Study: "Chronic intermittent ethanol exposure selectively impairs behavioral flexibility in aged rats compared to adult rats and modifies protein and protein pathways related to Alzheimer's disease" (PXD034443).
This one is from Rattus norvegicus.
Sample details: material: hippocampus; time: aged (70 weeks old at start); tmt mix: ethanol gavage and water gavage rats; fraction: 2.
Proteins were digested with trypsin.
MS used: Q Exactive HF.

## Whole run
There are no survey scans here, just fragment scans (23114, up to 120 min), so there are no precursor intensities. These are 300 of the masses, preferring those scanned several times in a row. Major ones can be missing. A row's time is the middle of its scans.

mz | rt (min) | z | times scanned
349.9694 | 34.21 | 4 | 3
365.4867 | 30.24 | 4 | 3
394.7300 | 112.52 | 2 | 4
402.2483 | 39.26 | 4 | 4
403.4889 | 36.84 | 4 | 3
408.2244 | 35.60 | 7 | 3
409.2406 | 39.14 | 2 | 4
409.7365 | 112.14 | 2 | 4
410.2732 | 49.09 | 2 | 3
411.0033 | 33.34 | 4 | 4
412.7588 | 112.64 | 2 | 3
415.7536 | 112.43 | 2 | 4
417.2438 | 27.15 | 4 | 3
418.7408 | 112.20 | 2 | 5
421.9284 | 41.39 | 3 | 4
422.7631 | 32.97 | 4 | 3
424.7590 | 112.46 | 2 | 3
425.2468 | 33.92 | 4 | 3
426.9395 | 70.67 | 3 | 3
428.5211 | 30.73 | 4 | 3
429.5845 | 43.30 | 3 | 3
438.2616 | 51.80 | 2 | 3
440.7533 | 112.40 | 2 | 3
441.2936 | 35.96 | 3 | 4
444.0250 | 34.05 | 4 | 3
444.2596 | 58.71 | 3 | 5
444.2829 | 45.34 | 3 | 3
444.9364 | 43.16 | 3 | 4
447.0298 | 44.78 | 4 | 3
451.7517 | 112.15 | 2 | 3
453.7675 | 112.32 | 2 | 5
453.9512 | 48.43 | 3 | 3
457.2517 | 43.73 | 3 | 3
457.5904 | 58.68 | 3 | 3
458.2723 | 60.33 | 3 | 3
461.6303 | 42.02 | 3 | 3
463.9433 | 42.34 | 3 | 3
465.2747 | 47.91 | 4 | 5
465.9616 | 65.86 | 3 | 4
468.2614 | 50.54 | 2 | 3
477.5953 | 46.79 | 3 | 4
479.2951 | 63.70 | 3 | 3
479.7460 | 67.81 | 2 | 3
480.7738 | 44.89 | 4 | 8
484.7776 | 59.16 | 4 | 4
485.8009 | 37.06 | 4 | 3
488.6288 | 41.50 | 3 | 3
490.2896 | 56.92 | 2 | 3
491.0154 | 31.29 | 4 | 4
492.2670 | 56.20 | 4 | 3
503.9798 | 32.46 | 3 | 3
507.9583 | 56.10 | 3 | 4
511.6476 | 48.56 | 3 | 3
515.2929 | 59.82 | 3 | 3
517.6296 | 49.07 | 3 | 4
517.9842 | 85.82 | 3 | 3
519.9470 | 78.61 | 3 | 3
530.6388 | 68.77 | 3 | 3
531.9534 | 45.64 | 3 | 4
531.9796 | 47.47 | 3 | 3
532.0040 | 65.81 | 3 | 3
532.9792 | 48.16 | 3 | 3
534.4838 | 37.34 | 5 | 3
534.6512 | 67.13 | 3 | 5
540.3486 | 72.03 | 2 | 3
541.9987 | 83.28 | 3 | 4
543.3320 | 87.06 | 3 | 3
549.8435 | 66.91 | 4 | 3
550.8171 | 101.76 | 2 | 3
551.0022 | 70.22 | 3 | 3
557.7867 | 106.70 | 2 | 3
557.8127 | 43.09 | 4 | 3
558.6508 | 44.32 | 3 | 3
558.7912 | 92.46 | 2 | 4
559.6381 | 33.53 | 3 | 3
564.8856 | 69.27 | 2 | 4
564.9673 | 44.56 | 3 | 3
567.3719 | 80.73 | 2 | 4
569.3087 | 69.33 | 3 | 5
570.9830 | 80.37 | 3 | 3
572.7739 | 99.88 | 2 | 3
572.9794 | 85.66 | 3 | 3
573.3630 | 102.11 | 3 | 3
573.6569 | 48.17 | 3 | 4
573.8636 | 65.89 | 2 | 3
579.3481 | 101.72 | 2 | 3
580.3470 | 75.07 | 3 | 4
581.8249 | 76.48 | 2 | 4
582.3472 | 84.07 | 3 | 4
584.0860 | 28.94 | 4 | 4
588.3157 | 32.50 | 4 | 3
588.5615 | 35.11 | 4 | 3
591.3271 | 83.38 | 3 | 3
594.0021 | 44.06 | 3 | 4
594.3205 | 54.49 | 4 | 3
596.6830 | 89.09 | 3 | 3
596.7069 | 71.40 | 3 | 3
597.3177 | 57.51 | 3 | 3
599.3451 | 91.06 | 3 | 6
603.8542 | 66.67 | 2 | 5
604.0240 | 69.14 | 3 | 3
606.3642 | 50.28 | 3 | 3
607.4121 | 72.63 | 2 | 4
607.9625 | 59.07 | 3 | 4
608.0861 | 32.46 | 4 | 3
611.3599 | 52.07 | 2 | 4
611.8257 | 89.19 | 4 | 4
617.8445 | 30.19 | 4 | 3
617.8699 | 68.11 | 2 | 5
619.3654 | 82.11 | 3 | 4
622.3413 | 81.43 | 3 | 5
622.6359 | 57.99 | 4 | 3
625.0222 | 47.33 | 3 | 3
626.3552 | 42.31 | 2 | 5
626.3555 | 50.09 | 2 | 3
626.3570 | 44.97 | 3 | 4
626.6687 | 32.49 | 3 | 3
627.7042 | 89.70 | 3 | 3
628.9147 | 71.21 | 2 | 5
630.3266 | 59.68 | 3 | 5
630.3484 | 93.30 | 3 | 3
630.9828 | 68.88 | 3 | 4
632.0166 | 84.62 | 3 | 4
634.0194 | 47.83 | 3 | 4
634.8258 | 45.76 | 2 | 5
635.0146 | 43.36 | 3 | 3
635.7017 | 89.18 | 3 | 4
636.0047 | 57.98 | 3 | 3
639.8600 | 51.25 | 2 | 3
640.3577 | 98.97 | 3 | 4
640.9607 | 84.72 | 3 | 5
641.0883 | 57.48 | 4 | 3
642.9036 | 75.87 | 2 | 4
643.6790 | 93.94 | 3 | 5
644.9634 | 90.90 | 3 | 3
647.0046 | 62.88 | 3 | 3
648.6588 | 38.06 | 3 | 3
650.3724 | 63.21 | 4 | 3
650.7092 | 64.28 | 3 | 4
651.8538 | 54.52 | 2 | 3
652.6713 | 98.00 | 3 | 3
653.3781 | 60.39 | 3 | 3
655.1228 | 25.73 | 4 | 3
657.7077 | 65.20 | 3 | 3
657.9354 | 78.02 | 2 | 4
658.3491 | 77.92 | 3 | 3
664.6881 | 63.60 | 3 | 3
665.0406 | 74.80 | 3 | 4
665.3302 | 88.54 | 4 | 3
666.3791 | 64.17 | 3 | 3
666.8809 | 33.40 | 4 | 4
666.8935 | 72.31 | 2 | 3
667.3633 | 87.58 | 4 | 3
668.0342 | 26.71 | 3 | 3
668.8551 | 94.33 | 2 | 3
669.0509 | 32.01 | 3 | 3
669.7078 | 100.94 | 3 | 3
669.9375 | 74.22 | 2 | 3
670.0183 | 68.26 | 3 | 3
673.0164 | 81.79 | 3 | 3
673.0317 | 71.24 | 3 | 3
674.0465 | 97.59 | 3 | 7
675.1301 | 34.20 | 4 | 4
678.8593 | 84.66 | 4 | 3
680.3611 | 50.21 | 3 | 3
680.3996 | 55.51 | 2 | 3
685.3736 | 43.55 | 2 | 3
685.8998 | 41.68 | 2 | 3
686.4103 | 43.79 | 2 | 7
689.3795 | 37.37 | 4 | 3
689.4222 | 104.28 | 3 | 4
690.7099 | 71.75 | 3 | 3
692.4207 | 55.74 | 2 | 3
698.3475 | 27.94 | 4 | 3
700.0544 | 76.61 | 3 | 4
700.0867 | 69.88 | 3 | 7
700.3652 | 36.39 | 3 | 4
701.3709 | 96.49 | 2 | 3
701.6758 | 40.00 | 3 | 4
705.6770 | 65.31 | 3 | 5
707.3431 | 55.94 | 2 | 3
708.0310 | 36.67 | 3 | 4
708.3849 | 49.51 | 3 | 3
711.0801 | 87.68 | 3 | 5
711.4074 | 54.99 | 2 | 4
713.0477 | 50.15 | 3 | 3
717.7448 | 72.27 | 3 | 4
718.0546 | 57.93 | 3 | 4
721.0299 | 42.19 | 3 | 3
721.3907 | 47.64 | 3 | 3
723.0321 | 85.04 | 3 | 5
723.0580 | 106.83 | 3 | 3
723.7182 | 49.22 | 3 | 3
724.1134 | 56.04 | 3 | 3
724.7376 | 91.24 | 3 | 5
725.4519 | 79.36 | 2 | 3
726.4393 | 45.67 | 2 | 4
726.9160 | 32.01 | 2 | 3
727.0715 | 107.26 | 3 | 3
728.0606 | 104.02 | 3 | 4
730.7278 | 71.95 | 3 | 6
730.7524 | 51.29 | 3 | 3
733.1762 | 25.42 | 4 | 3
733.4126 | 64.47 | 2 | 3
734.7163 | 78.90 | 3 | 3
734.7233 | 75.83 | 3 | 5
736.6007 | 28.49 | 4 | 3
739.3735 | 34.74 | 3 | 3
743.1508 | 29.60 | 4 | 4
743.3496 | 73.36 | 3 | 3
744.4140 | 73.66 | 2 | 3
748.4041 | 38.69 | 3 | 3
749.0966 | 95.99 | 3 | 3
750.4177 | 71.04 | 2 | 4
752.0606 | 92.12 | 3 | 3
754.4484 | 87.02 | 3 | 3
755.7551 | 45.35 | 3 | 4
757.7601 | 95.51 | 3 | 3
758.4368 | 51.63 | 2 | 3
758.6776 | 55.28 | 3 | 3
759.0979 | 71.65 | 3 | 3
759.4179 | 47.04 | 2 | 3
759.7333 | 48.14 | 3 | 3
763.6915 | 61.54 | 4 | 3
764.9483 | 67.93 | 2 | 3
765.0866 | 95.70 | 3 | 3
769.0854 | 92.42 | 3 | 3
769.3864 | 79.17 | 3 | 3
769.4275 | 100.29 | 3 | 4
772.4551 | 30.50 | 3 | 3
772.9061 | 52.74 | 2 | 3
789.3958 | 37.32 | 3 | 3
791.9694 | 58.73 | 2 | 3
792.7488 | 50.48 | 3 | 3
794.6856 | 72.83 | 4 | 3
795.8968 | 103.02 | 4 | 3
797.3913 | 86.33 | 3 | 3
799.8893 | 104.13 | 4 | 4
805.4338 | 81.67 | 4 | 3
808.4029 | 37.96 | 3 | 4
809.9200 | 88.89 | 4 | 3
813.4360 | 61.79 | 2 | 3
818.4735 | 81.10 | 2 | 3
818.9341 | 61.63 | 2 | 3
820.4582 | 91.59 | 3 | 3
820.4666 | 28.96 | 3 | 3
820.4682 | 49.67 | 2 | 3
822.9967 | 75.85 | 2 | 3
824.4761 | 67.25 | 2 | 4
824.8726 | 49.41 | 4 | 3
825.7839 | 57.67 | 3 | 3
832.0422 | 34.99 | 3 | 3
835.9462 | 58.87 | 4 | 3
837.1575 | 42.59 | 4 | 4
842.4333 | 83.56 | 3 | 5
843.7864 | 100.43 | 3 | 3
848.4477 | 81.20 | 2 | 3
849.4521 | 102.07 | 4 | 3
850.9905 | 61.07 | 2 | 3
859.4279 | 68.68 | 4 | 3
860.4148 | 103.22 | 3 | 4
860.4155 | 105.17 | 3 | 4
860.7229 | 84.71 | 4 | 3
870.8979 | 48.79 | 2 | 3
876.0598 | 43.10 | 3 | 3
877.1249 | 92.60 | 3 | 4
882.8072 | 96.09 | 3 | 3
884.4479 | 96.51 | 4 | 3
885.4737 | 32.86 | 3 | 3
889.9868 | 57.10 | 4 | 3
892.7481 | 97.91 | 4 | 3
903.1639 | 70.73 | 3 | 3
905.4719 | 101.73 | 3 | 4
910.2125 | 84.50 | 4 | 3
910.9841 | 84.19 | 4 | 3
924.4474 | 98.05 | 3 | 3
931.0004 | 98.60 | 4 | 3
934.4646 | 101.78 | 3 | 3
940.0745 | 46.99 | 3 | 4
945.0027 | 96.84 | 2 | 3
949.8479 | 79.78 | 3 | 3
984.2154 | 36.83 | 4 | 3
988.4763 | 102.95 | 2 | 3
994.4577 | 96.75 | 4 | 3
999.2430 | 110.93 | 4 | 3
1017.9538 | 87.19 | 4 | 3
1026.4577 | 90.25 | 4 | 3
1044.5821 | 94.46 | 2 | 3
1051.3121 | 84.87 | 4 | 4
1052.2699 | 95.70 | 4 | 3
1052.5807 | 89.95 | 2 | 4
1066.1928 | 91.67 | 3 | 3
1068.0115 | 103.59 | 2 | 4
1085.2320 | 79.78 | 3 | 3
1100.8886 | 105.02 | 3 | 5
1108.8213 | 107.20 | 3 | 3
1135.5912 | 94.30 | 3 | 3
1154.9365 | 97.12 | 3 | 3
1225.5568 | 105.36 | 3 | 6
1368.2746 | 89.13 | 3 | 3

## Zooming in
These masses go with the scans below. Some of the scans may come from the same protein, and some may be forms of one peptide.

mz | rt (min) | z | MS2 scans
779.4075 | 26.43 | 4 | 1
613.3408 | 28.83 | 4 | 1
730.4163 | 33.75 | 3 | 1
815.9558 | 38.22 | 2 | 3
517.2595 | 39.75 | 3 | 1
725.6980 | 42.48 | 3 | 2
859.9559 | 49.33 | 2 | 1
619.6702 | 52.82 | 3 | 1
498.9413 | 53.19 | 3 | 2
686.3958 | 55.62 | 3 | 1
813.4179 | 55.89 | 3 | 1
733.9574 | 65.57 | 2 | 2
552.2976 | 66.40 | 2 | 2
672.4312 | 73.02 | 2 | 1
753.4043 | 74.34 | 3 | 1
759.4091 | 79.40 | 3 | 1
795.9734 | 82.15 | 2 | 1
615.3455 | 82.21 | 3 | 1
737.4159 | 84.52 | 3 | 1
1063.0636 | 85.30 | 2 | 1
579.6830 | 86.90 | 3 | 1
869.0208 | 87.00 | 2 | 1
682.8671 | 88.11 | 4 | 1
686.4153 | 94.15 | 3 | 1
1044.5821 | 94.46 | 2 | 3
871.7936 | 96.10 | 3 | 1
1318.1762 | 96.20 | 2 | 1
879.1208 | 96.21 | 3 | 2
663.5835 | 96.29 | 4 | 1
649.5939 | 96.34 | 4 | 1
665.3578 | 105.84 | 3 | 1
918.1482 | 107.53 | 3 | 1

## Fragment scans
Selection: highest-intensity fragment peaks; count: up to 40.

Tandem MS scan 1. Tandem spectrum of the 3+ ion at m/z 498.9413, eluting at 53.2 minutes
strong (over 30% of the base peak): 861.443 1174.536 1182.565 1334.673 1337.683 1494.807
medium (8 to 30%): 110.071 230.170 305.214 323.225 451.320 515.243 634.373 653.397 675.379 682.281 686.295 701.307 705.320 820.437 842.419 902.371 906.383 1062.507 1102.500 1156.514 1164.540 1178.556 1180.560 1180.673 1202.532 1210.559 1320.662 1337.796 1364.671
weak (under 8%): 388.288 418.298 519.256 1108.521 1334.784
What each peak is:
tag ion: 305.21
b1: 418.30
y1: 451.32
b3: 634.37
y3: 653.40
b5: 842.42
y5: 861.44
p: 1494.81
Peptide: [TMTpro]-LTDADAMK[TMTpro] and a sodium ion in place of a proton (+21.982 Da), position not fixed by the fragments
Match probability: 0.40
Source protein: ATP synthase F(1) complex subunit alpha, mitochondrial (Atp5f1a, P15999), if the peptide is right

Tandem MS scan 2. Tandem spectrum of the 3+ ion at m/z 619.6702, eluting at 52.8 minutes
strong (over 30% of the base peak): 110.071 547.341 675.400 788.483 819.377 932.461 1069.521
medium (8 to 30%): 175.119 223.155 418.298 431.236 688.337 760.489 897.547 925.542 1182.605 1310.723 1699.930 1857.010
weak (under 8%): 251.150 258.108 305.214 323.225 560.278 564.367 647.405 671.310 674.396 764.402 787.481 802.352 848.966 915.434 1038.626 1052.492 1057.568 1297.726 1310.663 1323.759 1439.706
What each peak is:
immonium H: 110.07
y1: 175.12
int LH-28: 223.16
int LH: 251.15
int EQ: 258.11
tag ion: 305.21
b1: 418.30
y3: 431.24
b2: 547.34
y4: 560.28
a3: 647.41
y5-17: 671.31
b3: 675.40
y5: 688.34
a4: 760.49
b4: 788.48
y6-17: 802.35
y6: 819.38
a5: 897.55
y7-17: 915.43
b5: 925.54
y7: 932.46
b6: 1038.63
y8-17: 1052.49
y8: 1069.52
y9: 1182.61
b8: 1297.73
y10: 1310.66
y11: 1439.71
Peptide: [TMTpro]-LEQLHIMQEQQR
Match probability: 0.99
Source protein: SCY1-like protein 2 (Scyl2, A0A0G2JVC2)

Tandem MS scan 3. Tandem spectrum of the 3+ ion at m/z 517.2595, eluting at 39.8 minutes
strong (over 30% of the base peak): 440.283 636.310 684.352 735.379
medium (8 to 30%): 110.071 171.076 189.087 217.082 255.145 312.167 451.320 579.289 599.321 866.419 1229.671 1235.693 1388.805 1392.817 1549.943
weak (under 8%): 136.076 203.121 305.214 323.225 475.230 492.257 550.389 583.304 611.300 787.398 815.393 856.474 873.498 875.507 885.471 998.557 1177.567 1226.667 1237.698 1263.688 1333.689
What each peak is:
immonium Y: 136.08
y2-17: 255.15
tag ion: 305.21
y3-17: 312.17
y4-17: 475.23
y4: 492.26
y5: 579.29
y6: 636.31
b3: 684.35
y7: 735.38
a4: 787.40
b4: 815.39
y8: 866.42
Peptide: [TMTpro]-TDYMVGSYGPR
Match probability: 0.99
Source protein: Rho GDP-dissociation inhibitor 1 (Arhgdia, Q5XI73)

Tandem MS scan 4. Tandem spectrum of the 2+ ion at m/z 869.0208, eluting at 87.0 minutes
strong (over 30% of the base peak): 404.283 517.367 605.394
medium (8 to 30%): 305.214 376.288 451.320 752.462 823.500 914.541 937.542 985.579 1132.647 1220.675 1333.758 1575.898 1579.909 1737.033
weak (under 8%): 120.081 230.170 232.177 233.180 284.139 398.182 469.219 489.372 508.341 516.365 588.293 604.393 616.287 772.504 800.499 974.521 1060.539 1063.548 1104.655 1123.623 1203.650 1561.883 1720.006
What each peak is:
immonium F: 120.08
int PW: 284.14
tag ion: 305.21
a1: 376.29
int PWN: 398.18
b1: 404.28
y1: 451.32
int PWNA: 469.22
a2: 489.37
y2: 508.34
b2: 517.37
y3: 605.39
int PWNAF: 616.29
y4: 752.46
a4: 772.50
b4: 800.50
y5: 823.50
b5: 914.54
y6: 937.54
b6: 985.58
a7: 1104.66
y7: 1123.62
b7: 1132.65
y8-17: 1203.65
y8: 1220.68
y9: 1333.76
p: 1737.03
Peptide: [TMTpro]-VLPWNAFPGK[TMTpro]
Match probability: 0.99
Source protein: Myelin proteolipid protein (Plp1, P60203)

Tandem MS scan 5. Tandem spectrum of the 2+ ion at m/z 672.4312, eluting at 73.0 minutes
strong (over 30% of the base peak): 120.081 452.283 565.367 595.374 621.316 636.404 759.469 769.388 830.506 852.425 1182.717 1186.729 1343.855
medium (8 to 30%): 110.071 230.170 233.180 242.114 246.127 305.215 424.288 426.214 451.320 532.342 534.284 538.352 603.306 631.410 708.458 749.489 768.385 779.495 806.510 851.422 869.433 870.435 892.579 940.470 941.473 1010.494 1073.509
What each peak is:
immonium F: 120.08
tag ion: 305.22
a1: 424.29
y1: 451.32
b1: 452.28
y2: 538.35
b2: 565.37
y3: 595.37
b3: 636.40
y4: 708.46
b4: 749.49
y5: 779.50
b5: 806.51
y6: 892.58
p: 1343.86
Peptide: [TMTpro]-FLALGSK[TMTpro]
Match probability: 0.90
Alternative assignments: [TMTpro]-FIALGSK[TMTpro] 0.10
I/L variants: identical fragment masses.
Source protein: Protein 4.1 (Epb41, A6ISR5)

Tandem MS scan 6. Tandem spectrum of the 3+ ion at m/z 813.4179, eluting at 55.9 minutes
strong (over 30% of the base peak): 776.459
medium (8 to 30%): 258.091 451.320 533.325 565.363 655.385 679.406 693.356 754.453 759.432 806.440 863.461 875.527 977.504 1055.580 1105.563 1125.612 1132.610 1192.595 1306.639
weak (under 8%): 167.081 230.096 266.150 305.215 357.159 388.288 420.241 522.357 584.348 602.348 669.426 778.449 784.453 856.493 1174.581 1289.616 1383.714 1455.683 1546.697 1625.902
What each peak is:
int PC[Carbamidomethyl]-28: 230.10
int PC[Carbamidomethyl]: 258.09
tag ion: 305.22
int PC[Carbamidomethyl]V: 357.16
b1: 420.24
y1: 451.32
b2: 533.33
y2: 565.36
y3: 679.41
b3: 693.36
y4-17: 759.43
y4: 776.46
a4: 778.45
b4: 806.44
b5: 863.46
y5: 875.53
b6: 977.50
b7: 1105.56
y7: 1132.61
b8-18: 1174.58
b8: 1192.60
b9-17: 1289.62
b9: 1306.64
b11-17: 1546.70
Peptide: [TMTpro]-DIC[Carbamidomethyl]IGNQSNPC[Carbamidomethyl]VPNNK[TMTpro]
Match probability: 0.99
Source protein: Glutamate receptor ionotropic, NMDA 2B (Grin2b, Q00960)
Probable second peptide in the scan: [TMTpro]-AHAAVWNAQEAQADFAK[TMTpro] [z=3] - y2 522.36, b3 584.35, b4 655.39, y3 669.43, b5 754.45, y4 784.45, b8 1125.61

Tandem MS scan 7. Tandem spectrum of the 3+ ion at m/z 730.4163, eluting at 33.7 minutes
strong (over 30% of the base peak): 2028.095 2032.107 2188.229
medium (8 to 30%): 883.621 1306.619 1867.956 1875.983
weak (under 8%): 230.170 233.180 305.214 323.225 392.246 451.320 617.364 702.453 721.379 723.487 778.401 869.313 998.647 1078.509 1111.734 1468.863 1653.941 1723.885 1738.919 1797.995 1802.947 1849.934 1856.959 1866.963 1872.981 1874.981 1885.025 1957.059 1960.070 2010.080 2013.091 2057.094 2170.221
What each peak is:
tag ion: 305.21
b1: 392.25
y1: 451.32
b6: 721.38
b7: 778.40
y2: 883.62
y3: 998.65
b11: 1078.51
y4: 1111.73
b13: 1306.62
y9: 1468.86
y12: 1653.94
b14: 1738.92
y14: 1798.00
Peptide: [TMTpro]-SGSGGAGGGGELDK[TMTpro]K[TMTpro]
Match probability: 0.90
Source protein: RCG43251 (Zfp703, A6IVY5)

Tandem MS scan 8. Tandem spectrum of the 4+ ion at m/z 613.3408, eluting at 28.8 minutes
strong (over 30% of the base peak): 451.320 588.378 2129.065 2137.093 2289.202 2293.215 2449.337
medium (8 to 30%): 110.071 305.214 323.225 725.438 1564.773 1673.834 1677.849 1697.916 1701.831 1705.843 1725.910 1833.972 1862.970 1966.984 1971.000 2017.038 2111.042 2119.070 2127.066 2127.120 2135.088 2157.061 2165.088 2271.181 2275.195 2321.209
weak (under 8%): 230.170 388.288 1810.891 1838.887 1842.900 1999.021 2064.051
What each peak is: no ion series assigned
Peptide: no reliable match

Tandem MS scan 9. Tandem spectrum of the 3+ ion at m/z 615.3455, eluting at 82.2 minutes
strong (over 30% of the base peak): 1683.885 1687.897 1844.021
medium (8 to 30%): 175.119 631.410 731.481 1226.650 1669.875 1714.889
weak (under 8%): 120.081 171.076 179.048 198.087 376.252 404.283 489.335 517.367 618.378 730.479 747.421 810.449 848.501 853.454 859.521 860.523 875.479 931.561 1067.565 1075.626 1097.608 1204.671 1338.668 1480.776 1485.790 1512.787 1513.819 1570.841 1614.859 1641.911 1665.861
What each peak is: no ion series assigned
Peptide: no confident match

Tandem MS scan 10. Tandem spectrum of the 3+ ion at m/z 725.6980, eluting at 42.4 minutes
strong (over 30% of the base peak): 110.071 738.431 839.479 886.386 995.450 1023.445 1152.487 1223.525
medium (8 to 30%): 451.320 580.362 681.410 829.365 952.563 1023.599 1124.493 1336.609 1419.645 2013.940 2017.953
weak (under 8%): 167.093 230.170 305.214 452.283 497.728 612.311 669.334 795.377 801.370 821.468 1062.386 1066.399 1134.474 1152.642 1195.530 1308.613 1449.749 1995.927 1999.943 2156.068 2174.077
What each peak is:
immonium H: 110.07
tag ion: 305.21
y1: 451.32
b1: 452.28
y2: 580.36
b2: 612.31
b3: 669.33
y3: 681.41
y4: 738.43
a4: 801.37
y5-18: 821.47
b4: 829.37
y5: 839.48
b5: 886.39
y6: 952.56
a6: 995.45
b6: 1023.45
y7: 1023.60
a7: 1124.49
b7-18: 1134.47
b7: 1152.49
y8: 1152.64
a8: 1195.53
b8: 1223.53
a9: 1308.61
b9: 1336.61
b10-18: 1419.65
Peptide: [TMTpro]-FC[Carbamidomethyl]GC[Carbamidomethyl]GHEALTGTEK[TMTpro]
Match probability: 0.99
Source protein: Myelin proteolipid protein (Plp1, P60203)

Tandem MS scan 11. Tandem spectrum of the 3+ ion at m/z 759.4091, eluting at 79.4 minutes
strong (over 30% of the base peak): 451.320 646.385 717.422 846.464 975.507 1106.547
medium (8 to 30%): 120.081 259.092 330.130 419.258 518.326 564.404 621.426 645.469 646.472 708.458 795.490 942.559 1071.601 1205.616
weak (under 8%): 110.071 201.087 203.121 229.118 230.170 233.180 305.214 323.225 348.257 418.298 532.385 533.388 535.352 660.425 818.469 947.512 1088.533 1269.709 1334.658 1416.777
What each peak is:
immonium F: 120.08
int AE: 201.09
int VE: 229.12
int EE: 259.09
tag ion: 305.21
int AEE: 330.13
b1: 419.26
y1: 451.32
b2: 518.33
y2: 564.40
y3: 621.43
b3: 646.39
y4: 708.46
b4: 717.42
y5: 795.49
a5: 818.47
b5: 846.46
y6: 942.56
a6: 947.51
b6: 975.51
y7: 1071.60
b7-18: 1088.53
b7: 1106.55
b8: 1205.62
b9: 1334.66
Peptide: [TMTpro]-NVQAEEMVEFSSGLK[TMTpro]
Match probability: 0.99
Source protein: ATP synthase F(1) complex subunit alpha, mitochondrial (Atp5f1a, P15999)

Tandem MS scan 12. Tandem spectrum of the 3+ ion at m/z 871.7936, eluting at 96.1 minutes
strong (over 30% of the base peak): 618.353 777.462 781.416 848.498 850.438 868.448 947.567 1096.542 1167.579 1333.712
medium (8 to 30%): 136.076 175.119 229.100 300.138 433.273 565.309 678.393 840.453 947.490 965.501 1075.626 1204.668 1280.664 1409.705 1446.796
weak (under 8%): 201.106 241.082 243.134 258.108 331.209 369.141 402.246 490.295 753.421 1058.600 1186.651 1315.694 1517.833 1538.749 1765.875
What each peak is:
immonium Y: 136.08
y1: 175.12
int PM-28: 201.11
int PM: 229.10
int IE: 243.13
int EQ: 258.11
int PMA: 300.14
y3: 331.21
y4: 402.25
b1: 433.27
b2: 490.30
y5: 565.31
b3: 618.35
y6: 678.39
a4: 753.42
y7: 777.46
b4: 781.42
a5: 840.45
y8: 848.50
b5-18: 850.44
b5: 868.45
b6-18: 947.49
y9: 947.57
b6: 965.50
y10-17: 1058.60
y10: 1075.63
b7: 1096.54
b8: 1167.58
y11-18: 1186.65
y11: 1204.67
b9: 1280.66
y12-18: 1315.69
y12: 1333.71
b10: 1409.71
y13: 1446.80
y14: 1517.83
b11: 1538.75
b13: 1765.88
Peptide: [TMTpro]-QGQYSPMAIEEQVAVIYAGVR
Match probability: 0.99
Source protein: ATP synthase F(1) complex subunit alpha, mitochondrial (Atp5f1a, P15999)

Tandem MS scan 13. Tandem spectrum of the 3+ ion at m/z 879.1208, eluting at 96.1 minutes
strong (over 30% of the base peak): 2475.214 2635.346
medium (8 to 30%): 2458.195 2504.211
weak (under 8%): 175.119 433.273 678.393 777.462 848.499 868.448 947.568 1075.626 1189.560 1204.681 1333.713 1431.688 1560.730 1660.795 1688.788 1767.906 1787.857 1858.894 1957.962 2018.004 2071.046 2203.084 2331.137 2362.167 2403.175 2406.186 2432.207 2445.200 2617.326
What each peak is: no ion series assigned
Peptide: unassigned

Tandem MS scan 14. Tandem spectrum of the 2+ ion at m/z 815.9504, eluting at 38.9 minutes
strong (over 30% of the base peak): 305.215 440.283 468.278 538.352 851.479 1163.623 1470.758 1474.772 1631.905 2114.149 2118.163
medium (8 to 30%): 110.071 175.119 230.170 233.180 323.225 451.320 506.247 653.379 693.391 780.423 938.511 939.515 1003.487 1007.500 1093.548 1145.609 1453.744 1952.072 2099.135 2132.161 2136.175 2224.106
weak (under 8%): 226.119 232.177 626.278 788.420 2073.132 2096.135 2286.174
What each peak is:
tag ion: 305.22
a1: 440.28
y1: 451.32
b1: 468.28
y2: 538.35
int PQSPTN[Deamidated]: 626.28
y3: 653.38
b3: 693.39
b4: 780.42
y5: 851.48
y6: 938.51
y6 iso1: 939.52
b7: 1093.55
y8-18: 1145.61
y8: 1163.62
Peptide: [TMTpro]-YPQSPTN[Deamidated]SK[TMTpro]
Match probability: 0.99
Source protein: Glutamate receptor ionotropic, NMDA 2B (Grin2b, Q00960)

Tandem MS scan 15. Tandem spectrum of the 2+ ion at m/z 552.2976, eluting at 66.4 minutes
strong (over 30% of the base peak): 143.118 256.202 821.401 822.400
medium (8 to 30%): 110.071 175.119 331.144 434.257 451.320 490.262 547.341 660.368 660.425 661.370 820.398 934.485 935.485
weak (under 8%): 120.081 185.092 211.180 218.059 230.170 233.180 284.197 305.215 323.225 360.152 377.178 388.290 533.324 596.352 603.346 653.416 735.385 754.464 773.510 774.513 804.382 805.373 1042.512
What each peak is: no ion series assigned
Peptide: unknown

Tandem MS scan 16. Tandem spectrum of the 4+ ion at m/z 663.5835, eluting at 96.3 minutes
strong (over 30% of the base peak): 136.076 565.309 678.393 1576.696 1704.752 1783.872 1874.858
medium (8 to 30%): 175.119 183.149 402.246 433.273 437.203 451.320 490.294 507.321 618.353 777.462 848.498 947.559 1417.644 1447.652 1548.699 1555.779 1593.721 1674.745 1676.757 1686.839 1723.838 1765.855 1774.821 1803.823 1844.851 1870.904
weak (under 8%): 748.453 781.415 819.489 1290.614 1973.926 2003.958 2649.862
Against scan 12, this peptide measures about 37.95 Da heavier. Shared peaks include that scan's b4, y1, y4, y5, y6, y7, y8 and y9. Moved by the same mass: scan 12's b11 to 1576.70, b13 to 1803.82, y14 to 1555.78.
What each peak is:
immonium Y: 136.08
y1: 175.12
y4: 402.25
b1: 433.27
b2: 490.29
y5: 565.31
b3: 618.35
y6: 678.39
y7: 777.46
b4: 781.42
y8: 848.50
y9: 947.56
a11: 1548.70
y14: 1555.78
b11: 1576.70
a12: 1676.76
b12: 1704.75
y16-18: 1765.86
y16: 1783.87
b13: 1803.82
y17: 1870.90
b14: 1874.86
b15: 1973.93
Peptide: [TMTpro]-QGQYSPMAIEEQVAVIYAGVR plus a calcium ion in place of two protons (+37.947 Da), site not determined
Match probability: 0.90
Source protein: ATP synthase F(1) complex subunit alpha, mitochondrial (Atp5f1a, P15999)

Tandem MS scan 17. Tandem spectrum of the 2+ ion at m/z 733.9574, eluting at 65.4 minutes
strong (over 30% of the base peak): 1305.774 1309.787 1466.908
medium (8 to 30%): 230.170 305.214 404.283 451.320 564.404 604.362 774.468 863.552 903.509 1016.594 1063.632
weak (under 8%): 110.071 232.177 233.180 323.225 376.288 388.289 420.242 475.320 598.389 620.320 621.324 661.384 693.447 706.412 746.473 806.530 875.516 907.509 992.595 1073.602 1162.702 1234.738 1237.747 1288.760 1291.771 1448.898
What each peak is:
tag ion: 305.21
a1: 376.29
b1: 404.28
y1: 451.32
b2: 475.32
y2: 564.40
b3: 604.36
b4: 661.38
y3: 693.45
a5: 746.47
b5: 774.47
y4: 806.53
y5: 863.55
a6: 875.52
b6: 903.51
y6: 992.60
b7: 1016.59
y7: 1063.63
p: 1466.91
Peptide: [TMTpro]-VAEGLELK[TMTpro]
Match probability: 0.99
Source protein: Delta(14)-sterol reductase TM7SF2 (Tm7sf2, A6HZC6)

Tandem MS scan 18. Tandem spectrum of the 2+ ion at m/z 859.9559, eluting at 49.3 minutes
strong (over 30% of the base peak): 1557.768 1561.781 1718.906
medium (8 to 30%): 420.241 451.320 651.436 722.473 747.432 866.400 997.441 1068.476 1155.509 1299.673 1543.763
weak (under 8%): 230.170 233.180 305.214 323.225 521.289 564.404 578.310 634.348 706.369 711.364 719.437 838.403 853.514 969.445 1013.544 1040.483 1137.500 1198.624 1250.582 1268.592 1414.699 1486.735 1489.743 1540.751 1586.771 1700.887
What each peak is:
tag ion: 305.21
b1: 420.24
y1: 451.32
b2: 521.29
y2: 564.40
b3: 578.31
y3: 651.44
b4: 706.37
y4: 722.47
a5: 838.40
y5: 853.51
b5: 866.40
a6: 969.45
b6: 997.44
y6: 1013.54
a7: 1040.48
b7: 1068.48
b8-18: 1137.50
b8: 1155.51
y8: 1198.62
b9-18: 1250.58
b9: 1268.59
y9: 1299.67
p: 1718.91
Peptide: [TMTpro]-DTGQC[Carbamidomethyl]MASLK[TMTpro]
Match probability: 0.99
Source protein: NACHT and WD repeat domain containing 2 (Nwd2, A0A0G2JZT1)

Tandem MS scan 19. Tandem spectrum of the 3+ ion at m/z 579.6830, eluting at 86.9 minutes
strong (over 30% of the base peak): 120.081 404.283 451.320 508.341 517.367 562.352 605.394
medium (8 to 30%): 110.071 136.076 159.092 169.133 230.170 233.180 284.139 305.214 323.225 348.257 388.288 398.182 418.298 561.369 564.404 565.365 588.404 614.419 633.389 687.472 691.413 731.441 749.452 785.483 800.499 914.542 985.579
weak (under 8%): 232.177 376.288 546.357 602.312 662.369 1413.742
Same neutral mass as scan 4, at another charge and at about the same time. Recurring here: that scan's b1, b2, b4, b5, b6, y1, y2 and y3.
What each peak is:
immonium F: 120.08
immonium W: 159.09
int PW: 284.14
tag ion: 305.21
a1: 376.29
int PWN: 398.18
b1: 404.28
y1: 451.32
y2: 508.34
b2: 517.37
y3: 605.39
b3: 614.42
b4: 800.50
b5: 914.54
b6: 985.58
Peptide: [TMTpro]-VLPWNAFPGK[TMTpro]
Match probability: 0.99
Source protein: Myelin proteolipid protein (Plp1, P60203)

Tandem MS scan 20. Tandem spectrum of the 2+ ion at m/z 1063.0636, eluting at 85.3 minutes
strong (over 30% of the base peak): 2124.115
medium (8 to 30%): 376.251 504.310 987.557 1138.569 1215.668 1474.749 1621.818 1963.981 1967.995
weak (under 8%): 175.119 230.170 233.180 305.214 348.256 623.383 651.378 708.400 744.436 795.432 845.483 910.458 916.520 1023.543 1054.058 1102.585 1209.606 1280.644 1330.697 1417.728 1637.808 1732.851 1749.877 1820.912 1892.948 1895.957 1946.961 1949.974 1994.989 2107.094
What each peak is:
y1: 175.12
tag ion: 305.21
a1: 348.26
b1: 376.25
b2: 504.31
a3: 623.38
b3: 651.38
b4: 708.40
y6: 744.44
b5: 795.43
y7: 845.48
b6: 910.46
y8: 916.52
y9: 987.56
b7: 1023.54
p-18^2: 1054.06
y10: 1102.59
b8: 1138.57
b9: 1209.61
y11: 1215.67
b10: 1280.64
y12: 1330.70
y13: 1417.73
y14: 1474.75
y15: 1621.82
b13: 1637.81
y16: 1749.88
Peptide: [TMTpro]-AQFGSDLDAATQQLLSR
Match probability: 0.99
Source protein: ATP synthase F(1) complex subunit alpha, mitochondrial (Atp5f1a, P15999)

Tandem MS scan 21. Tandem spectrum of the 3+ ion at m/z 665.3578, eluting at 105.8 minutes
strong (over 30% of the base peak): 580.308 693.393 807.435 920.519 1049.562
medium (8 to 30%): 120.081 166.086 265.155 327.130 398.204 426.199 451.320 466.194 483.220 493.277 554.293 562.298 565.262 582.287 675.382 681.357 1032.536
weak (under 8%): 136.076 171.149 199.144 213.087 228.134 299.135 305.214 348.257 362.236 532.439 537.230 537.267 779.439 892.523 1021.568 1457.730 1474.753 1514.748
What each peak is:
immonium F: 120.08
y1: 166.09
int VV-28: 171.15
int VV: 199.14
int PD: 213.09
int LN: 228.13
y2: 265.16
tag ion: 305.21
int PDN: 327.13
b1: 362.24
int PDNV: 426.20
int PDNVG: 483.22
b2: 493.28
b3-18: 562.30
b3: 580.31
int PDNVGV: 582.29
b4-18: 675.38
b4: 693.39
a5: 779.44
b5: 807.44
a6: 892.52
b6: 920.52
a7: 1021.57
b7-17: 1032.54
b7: 1049.56
b11-17: 1457.73
b11: 1474.75
b12-17: 1514.75
Peptide: [TMTpro]-GMSLNLEPDNVGVVVF
Match probability: 0.99
Source protein: ATP synthase F(1) complex subunit alpha, mitochondrial (Atp5f1a, P15999)

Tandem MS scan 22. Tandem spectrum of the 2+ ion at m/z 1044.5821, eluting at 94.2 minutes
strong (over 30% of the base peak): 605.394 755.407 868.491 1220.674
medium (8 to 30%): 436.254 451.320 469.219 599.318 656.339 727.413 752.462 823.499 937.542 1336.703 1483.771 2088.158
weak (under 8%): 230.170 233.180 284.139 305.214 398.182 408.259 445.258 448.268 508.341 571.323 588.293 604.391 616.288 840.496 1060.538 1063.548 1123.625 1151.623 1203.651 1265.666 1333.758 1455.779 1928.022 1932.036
Compared with scan 19, the neutral mass is about 351.12 Da heavier. Recurring here: that scan's y1, y2 and y3. Shifted by that mass: scan 19's b1 to 755.41 (b4 here), b2 to 868.49 (b5 here), b4 to 1151.62 (b7 here), b5 to 1265.67 (b8 here), b6 to 1336.70 (b9 here).
What each peak is:
int PW: 284.14
tag ion: 305.21
int PWN: 398.18
a1: 408.26
b1: 436.25
y1: 451.32
int PWNA: 469.22
y2: 508.34
a2: 571.32
b2: 599.32
y3: 605.39
int PWNAF: 616.29
b3: 656.34
a4: 727.41
y4: 752.46
b4: 755.41
y5: 823.50
a5: 840.50
b5: 868.49
y6: 937.54
y7: 1123.63
b7: 1151.62
y8-17: 1203.65
y8: 1220.67
b8: 1265.67
y9: 1333.76
b9: 1336.70
a10: 1455.78
b10: 1483.77
p: 2088.16
Peptide: [TMTpro]-MYGVLPWNAFPGK[TMTpro]
Match probability: 0.99
Source protein: Myelin proteolipid protein (Plp1, P60203)

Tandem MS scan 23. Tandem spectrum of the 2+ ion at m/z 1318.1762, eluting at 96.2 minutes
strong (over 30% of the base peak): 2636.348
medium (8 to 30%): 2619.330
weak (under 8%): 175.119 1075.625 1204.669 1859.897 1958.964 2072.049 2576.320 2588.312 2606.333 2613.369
What each peak is:
y1: 175.12
y10: 1075.63
y11: 1204.67
Peptide: [TMTpro]-QGQYSPMAIEEQVAVIYAGVR + a sodium ion in place of a proton (+21.982 Da) (site open)
Match probability: 0.40
Source protein: ATP synthase F(1) complex subunit alpha, mitochondrial (Atp5f1a, P15999), if the peptide is right

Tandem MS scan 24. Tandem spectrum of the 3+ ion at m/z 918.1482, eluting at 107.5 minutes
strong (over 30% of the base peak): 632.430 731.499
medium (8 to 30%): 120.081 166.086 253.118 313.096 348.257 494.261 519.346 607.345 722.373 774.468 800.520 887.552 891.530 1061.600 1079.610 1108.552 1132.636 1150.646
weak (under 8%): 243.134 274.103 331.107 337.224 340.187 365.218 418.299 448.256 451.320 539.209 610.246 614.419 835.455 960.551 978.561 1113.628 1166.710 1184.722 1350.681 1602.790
What each peak is:
immonium F: 120.08
y1: 166.09
int LE: 243.13
y2: 253.12
int TGD: 274.10
int PLE: 340.19
int PGPL: 365.22
b1: 418.30
int PGPLE: 494.26
b2: 519.35
int PGPLEL: 607.35
b3-18: 614.42
b3: 632.43
b4: 731.50
b5: 891.53
b6-18: 960.55
b6: 978.56
b7-18: 1061.60
b7: 1079.61
b8-18: 1132.64
b8: 1150.65
y15: 1602.79
Peptide: [TMTpro]-LTLVC[Carbamidomethyl]STAPGPLELDLTGDLESF
Match probability: 0.90
Source protein: Rho GDP-dissociation inhibitor 1 (Arhgdia, Q5XI73)

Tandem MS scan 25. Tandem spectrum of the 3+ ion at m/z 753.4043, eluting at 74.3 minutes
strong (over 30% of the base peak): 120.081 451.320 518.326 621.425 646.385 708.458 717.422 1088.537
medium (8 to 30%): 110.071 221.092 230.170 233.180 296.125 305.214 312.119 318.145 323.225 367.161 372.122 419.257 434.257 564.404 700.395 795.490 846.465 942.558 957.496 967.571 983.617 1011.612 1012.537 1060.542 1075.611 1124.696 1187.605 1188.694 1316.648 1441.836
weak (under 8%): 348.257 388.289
Compared with scan 11, this peptide measures about 18.01 Da lighter. Shared peaks include that scan's b4, b5, y1, y2, y3, y4, y5 and y6. Moved by the same mass: that scan's b6 to 957.50, b7 to 1088.54, b8 to 1187.61, b9 to 1316.65.
What each peak is:
immonium F: 120.08
tag ion: 305.21
int AEE[Dehydrated]: 312.12
int EE[Dehydrated]M: 372.12
b1: 419.26
y1: 451.32
b2: 518.33
y2: 564.40
y3: 621.43
b3: 646.39
b4-17: 700.40
y4: 708.46
b4: 717.42
y5: 795.49
b5: 846.47
y6: 942.56
b6: 957.50
a7: 1060.54
b7: 1088.54
b8: 1187.61
b9: 1316.65
Peptide: [TMTpro]-NVQAEE[Dehydrated]MVEFSSGLK[TMTpro]
Match probability: 0.90
Source protein: ATP synthase F(1) complex subunit alpha, mitochondrial (Atp5f1a, P15999)

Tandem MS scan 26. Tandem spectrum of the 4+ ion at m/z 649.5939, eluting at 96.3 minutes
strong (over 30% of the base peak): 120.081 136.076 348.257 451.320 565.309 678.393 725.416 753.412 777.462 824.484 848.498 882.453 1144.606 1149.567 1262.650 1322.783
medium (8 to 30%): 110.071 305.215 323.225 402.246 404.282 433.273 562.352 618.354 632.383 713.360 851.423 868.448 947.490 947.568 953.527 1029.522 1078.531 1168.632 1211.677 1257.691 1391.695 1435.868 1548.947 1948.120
What each peak is:
immonium Y: 136.08
tag ion: 305.22
y4: 402.25
b1: 433.27
y5: 565.31
b3: 618.35
y6: 678.39
y7: 777.46
y8: 848.50
b5-17: 851.42
b5: 868.45
b6-18: 947.49
y9: 947.57
b7-18: 1078.53
b8-18: 1149.57
b9-18: 1262.65
b10: 1391.70
Peptide: [TMTpro]-QGQYSPMAIE[Dehydrated]EQVAVIYAGVR
Match probability: 0.20
Alternative assignments: [TMTpro]-QGQYSPMAIEE[Dehydrated]QVAVIYAGVR 0.15
The doubt is over which residue is modified.
Source protein: ATP synthase F(1) complex subunit alpha, mitochondrial (Atp5f1a, P15999), if the peptide is right

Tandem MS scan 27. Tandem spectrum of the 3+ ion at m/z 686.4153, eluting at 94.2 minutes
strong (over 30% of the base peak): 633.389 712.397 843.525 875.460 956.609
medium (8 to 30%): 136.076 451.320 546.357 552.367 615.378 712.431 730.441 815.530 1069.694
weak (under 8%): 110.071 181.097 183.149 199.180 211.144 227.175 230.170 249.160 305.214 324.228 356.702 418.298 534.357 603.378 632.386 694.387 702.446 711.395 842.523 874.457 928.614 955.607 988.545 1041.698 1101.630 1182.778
What each peak is:
immonium Y: 136.08
int PI-28: 183.15
int II-28: 199.18
int PI: 211.14
int II: 227.18
tag ion: 305.21
int PII: 324.23
y3^2: 356.70
b1: 418.30
y1: 451.32
y2-18: 534.36
b2: 546.36
y2: 552.37
b3-18: 615.38
b3: 633.39
y3-18: 694.39
a4: 702.45
y3: 712.40
b4-18: 712.43
b4: 730.44
a5: 815.53
b5: 843.53
y4: 875.46
a6: 928.61
b6: 956.61
y5: 988.55
a7: 1041.70
b7: 1069.69
y6: 1101.63
b8: 1182.78
Peptide: [TMTpro]-LQSPIILLYC[Carbamidomethyl]TK[TMTpro]
Match probability: 0.99
Source protein: Glutamate receptor ionotropic, NMDA 2B (Grin2b, Q00960)

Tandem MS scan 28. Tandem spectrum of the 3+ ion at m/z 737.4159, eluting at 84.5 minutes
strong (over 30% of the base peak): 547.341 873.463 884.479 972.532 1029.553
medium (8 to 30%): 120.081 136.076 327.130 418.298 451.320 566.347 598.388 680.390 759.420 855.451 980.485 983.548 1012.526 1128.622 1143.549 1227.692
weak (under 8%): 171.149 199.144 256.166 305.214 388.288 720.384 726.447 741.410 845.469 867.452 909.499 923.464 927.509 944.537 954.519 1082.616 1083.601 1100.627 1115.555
What each peak is:
immonium F: 120.08
int VV-28: 171.15
int VV: 199.14
int VGV: 256.17
tag ion: 305.21
int PDN: 327.13
b1: 418.30
y1: 451.32
b2: 547.34
y2: 566.35
y3: 680.39
y4-17: 720.38
b4-18: 741.41
b4: 759.42
a5: 845.47
b5-18: 855.45
y5-17: 867.45
b5: 873.46
y5: 884.48
a6: 944.54
b6-18: 954.52
b6: 972.53
y6: 983.55
b7-17: 1012.53
b7: 1029.55
y7: 1082.62
a8: 1100.63
b8: 1128.62
b9: 1227.69
Peptide: [TMTpro]-LEPDNVGVVVFGNDK[TMTpro]
Match probability: 0.99
Source protein: ATP synthase F(1) complex subunit alpha, mitochondrial (Atp5f1a, P15999)

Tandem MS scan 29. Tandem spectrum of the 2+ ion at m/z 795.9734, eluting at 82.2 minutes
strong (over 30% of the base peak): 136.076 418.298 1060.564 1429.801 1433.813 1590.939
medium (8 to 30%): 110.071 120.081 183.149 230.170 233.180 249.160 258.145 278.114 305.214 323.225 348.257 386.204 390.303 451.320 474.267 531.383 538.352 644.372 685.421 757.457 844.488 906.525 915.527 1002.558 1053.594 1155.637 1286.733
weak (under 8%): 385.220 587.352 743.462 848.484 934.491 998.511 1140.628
What each peak is:
immonium F: 120.08
immonium Y: 136.08
tag ion: 305.21
a1: 390.30
b1: 418.30
y1: 451.32
b2: 531.38
y2: 538.35
y3: 685.42
b4: 743.46
y4: 848.48
b5: 906.53
b6: 1053.59
y6: 1060.56
b7: 1140.63
y7-18: 1155.64
p: 1590.94
Peptide: [TMTpro]-LIET[Dehydrated]YFSK[TMTpro]
Match probability: 0.60
Alternative assignments: [TMTpro]-LIE[Dehydrated]TYFSK[TMTpro] 0.30
The doubt is over which residue is modified.
Source protein: Myelin proteolipid protein (Plp1, P60203)

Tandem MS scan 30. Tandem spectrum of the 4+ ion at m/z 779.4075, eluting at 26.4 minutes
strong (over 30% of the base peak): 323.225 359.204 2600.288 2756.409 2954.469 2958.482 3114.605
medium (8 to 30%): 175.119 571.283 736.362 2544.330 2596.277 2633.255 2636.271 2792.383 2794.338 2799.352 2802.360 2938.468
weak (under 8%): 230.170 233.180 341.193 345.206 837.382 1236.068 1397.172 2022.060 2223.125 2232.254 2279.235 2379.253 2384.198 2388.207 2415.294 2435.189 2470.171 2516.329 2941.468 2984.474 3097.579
What each peak is: no ion series assigned
Peptide: unidentified

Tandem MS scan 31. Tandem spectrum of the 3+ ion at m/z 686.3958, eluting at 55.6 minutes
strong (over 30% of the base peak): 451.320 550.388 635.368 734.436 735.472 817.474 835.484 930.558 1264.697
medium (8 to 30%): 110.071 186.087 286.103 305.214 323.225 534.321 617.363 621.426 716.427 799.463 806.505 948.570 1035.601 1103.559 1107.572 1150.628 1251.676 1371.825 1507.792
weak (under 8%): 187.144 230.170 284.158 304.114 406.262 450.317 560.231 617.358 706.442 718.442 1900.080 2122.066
What each peak is:
int AN: 186.09
int SDT-18: 286.10
int SDT: 304.11
tag ion: 305.21
b1: 406.26
y1: 451.32
b2: 534.32
y2: 550.39
b3-18: 617.36
y3: 621.43
b3: 635.37
a4: 706.44
b4-18: 716.43
y4-17: 718.44
b4: 734.44
y4: 735.47
y5: 806.51
b5-18: 817.47
b5: 835.48
b6-18: 930.56
b6: 948.57
b7: 1035.60
b8: 1150.63
b9: 1251.68
b12: 1507.79
Peptide: [TMTpro]-TQTVTISDTANAVK[TMTpro]
Match probability: 0.99
Source protein: Protein 4.1 (Epb41, A6ISR5)

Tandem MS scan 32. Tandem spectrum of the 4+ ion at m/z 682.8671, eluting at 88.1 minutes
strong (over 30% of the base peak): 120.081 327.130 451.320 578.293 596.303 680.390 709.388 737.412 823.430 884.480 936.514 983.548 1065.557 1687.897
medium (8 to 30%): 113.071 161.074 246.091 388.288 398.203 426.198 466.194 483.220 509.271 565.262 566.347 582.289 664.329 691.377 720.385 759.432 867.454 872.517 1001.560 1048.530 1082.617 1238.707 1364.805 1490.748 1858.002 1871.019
Against scan 28, the neutral mass is about 518.21 Da heavier. Recurring here: scan 28's y1, y2, y3, y5, y6 and y7. Shifted by that mass: that scan's b1 to 936.51 (b6 here), b2 to 1065.56 (b7 here), b6 to 1490.75 (b11 here).
What each peak is:
immonium F: 120.08
int PDN: 327.13
int PDNV: 426.20
y1: 451.32
int PDNVG: 483.22
b2: 509.27
y2: 566.35
b3-18: 578.29
int PDNVGV: 582.29
b3: 596.30
y3: 680.39
b4-18: 691.38
b4: 709.39
y4-17: 720.39
y4: 737.41
b5-64: 759.43
b5: 823.43
y5-17: 867.45
b6-64: 872.52
y5: 884.48
b6: 936.51
y6: 983.55
b7-64: 1001.56
b7-17: 1048.53
b7: 1065.56
y7: 1082.62
y9: 1238.71
b11: 1490.75
Peptide: [TMTpro]-GM[Oxidation]SLNLEPDNVGVVVFGNDK[TMTpro]
Match probability: 0.99
Source protein: ATP synthase F(1) complex subunit alpha, mitochondrial (Atp5f1a, P15999)

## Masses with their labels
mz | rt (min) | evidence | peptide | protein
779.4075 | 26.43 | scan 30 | unknown | -
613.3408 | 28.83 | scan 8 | unknown | -
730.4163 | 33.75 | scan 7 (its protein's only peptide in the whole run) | [TMTpro]-SGSGGAGGGGELDK[TMTpro]K[TMTpro] | Zfp703 (rests on one peptide)
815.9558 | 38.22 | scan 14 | [TMTpro]-YPQSPTN[Deamidated]SK[TMTpro] | Grin2b
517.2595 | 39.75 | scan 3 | [TMTpro]-TDYMVGSYGPR | Arhgdia
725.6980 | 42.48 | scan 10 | [TMTpro]-FC[Carbamidomethyl]GC[Carbamidomethyl]GHEALTGTEK[TMTpro] | Plp1
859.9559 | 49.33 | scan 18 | [TMTpro]-DTGQC[Carbamidomethyl]MASLK[TMTpro] | Nwd2
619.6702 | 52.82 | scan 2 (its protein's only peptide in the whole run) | [TMTpro]-LEQLHIMQEQQR | Scyl2 (rests on one peptide)
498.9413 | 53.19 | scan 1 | [TMTpro]-LTDADAMK[TMTpro] plus a sodium ion in place of a proton (+21.982 Da), site not determined (only a guess) | Atp5f1a, if the peptide is right
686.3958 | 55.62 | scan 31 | [TMTpro]-TQTVTISDTANAVK[TMTpro] | Epb41
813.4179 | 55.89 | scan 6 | [TMTpro]-DIC[Carbamidomethyl]IGNQSNPC[Carbamidomethyl]VPNNK[TMTpro] | Grin2b
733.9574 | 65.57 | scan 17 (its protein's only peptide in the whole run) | [TMTpro]-VAEGLELK[TMTpro] | Tm7sf2 (rests on one peptide)
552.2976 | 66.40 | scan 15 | unknown | -
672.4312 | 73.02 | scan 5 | [TMTpro]-FLALGSK[TMTpro] | Epb41
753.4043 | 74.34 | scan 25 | [TMTpro]-NVQAEE[Dehydrated]MVEFSSGLK[TMTpro] | Atp5f1a
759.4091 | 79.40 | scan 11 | [TMTpro]-NVQAEEMVEFSSGLK[TMTpro] | Atp5f1a
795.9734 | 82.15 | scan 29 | [TMTpro]-LIET[Dehydrated]YFSK[TMTpro] (site uncertain) | Plp1
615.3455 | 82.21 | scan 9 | unknown | -
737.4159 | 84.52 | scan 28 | [TMTpro]-LEPDNVGVVVFGNDK[TMTpro] | Atp5f1a
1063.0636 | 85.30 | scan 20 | [TMTpro]-AQFGSDLDAATQQLLSR | Atp5f1a
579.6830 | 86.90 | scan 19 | [TMTpro]-VLPWNAFPGK[TMTpro] | Plp1
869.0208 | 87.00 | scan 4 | [TMTpro]-VLPWNAFPGK[TMTpro] | Plp1
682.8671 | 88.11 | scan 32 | [TMTpro]-GM[Oxidation]SLNLEPDNVGVVVFGNDK[TMTpro] | Atp5f1a
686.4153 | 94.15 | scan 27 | [TMTpro]-LQSPIILLYC[Carbamidomethyl]TK[TMTpro] | Grin2b
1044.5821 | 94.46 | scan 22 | [TMTpro]-MYGVLPWNAFPGK[TMTpro] | Plp1
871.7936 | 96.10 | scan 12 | [TMTpro]-QGQYSPMAIEEQVAVIYAGVR | Atp5f1a
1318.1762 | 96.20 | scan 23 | [TMTpro]-QGQYSPMAIEEQVAVIYAGVR plus a sodium ion in place of a proton (+21.982 Da), site not determined (only a guess) | Atp5f1a, if the peptide is right
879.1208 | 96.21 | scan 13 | unknown | -
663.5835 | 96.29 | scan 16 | [TMTpro]-QGQYSPMAIEEQVAVIYAGVR and a calcium ion in place of two protons (+37.947 Da), position not fixed by the fragments | Atp5f1a
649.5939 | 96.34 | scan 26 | [TMTpro]-QGQYSPMAIE[Dehydrated]EQVAVIYAGVR (only a guess) | Atp5f1a, if the peptide is right
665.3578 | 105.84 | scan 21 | [TMTpro]-GMSLNLEPDNVGVVVF | Atp5f1a
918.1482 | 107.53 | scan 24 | [TMTpro]-LTLVC[Carbamidomethyl]STAPGPLELDLTGDLESF | Arhgdia

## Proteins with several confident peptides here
- Scans 3 and 24: 2 peptides of Rho GDP-dissociation inhibitor 1 (Arhgdia, Q5XI73). These scans cover residues 75-97 and 142-152 of its 204 residues.
- Scans 4, 10, 19, 22 and 29: 4 peptides of Myelin proteolipid protein (Plp1, P60203). These scans cover residues 32-53 and 206-218 of its 277 residues.
- Scans 5 and 31: 2 peptides of Protein 4.1 (Epb41, A6ISR5). These scans cover residues 519-525 and 898-911 of its 1028 residues.
- Scans 6, 14 and 27: 3 peptides of Glutamate receptor ionotropic, NMDA 2B (Grin2b, Q00960). These scans cover residues 223-234, 1281-1289 and 1443-1458 of its 1482 residues.
- Scans 11, 12, 16, 20, 21, 25, 28 and 32: 6 peptides of ATP synthase F(1) complex subunit alpha, mitochondrial (Atp5f1a, P15999). These scans cover residues 89-123, 447-463 and 473-493 of its 553 residues. Scans 1, 23 and 26 may belong here too.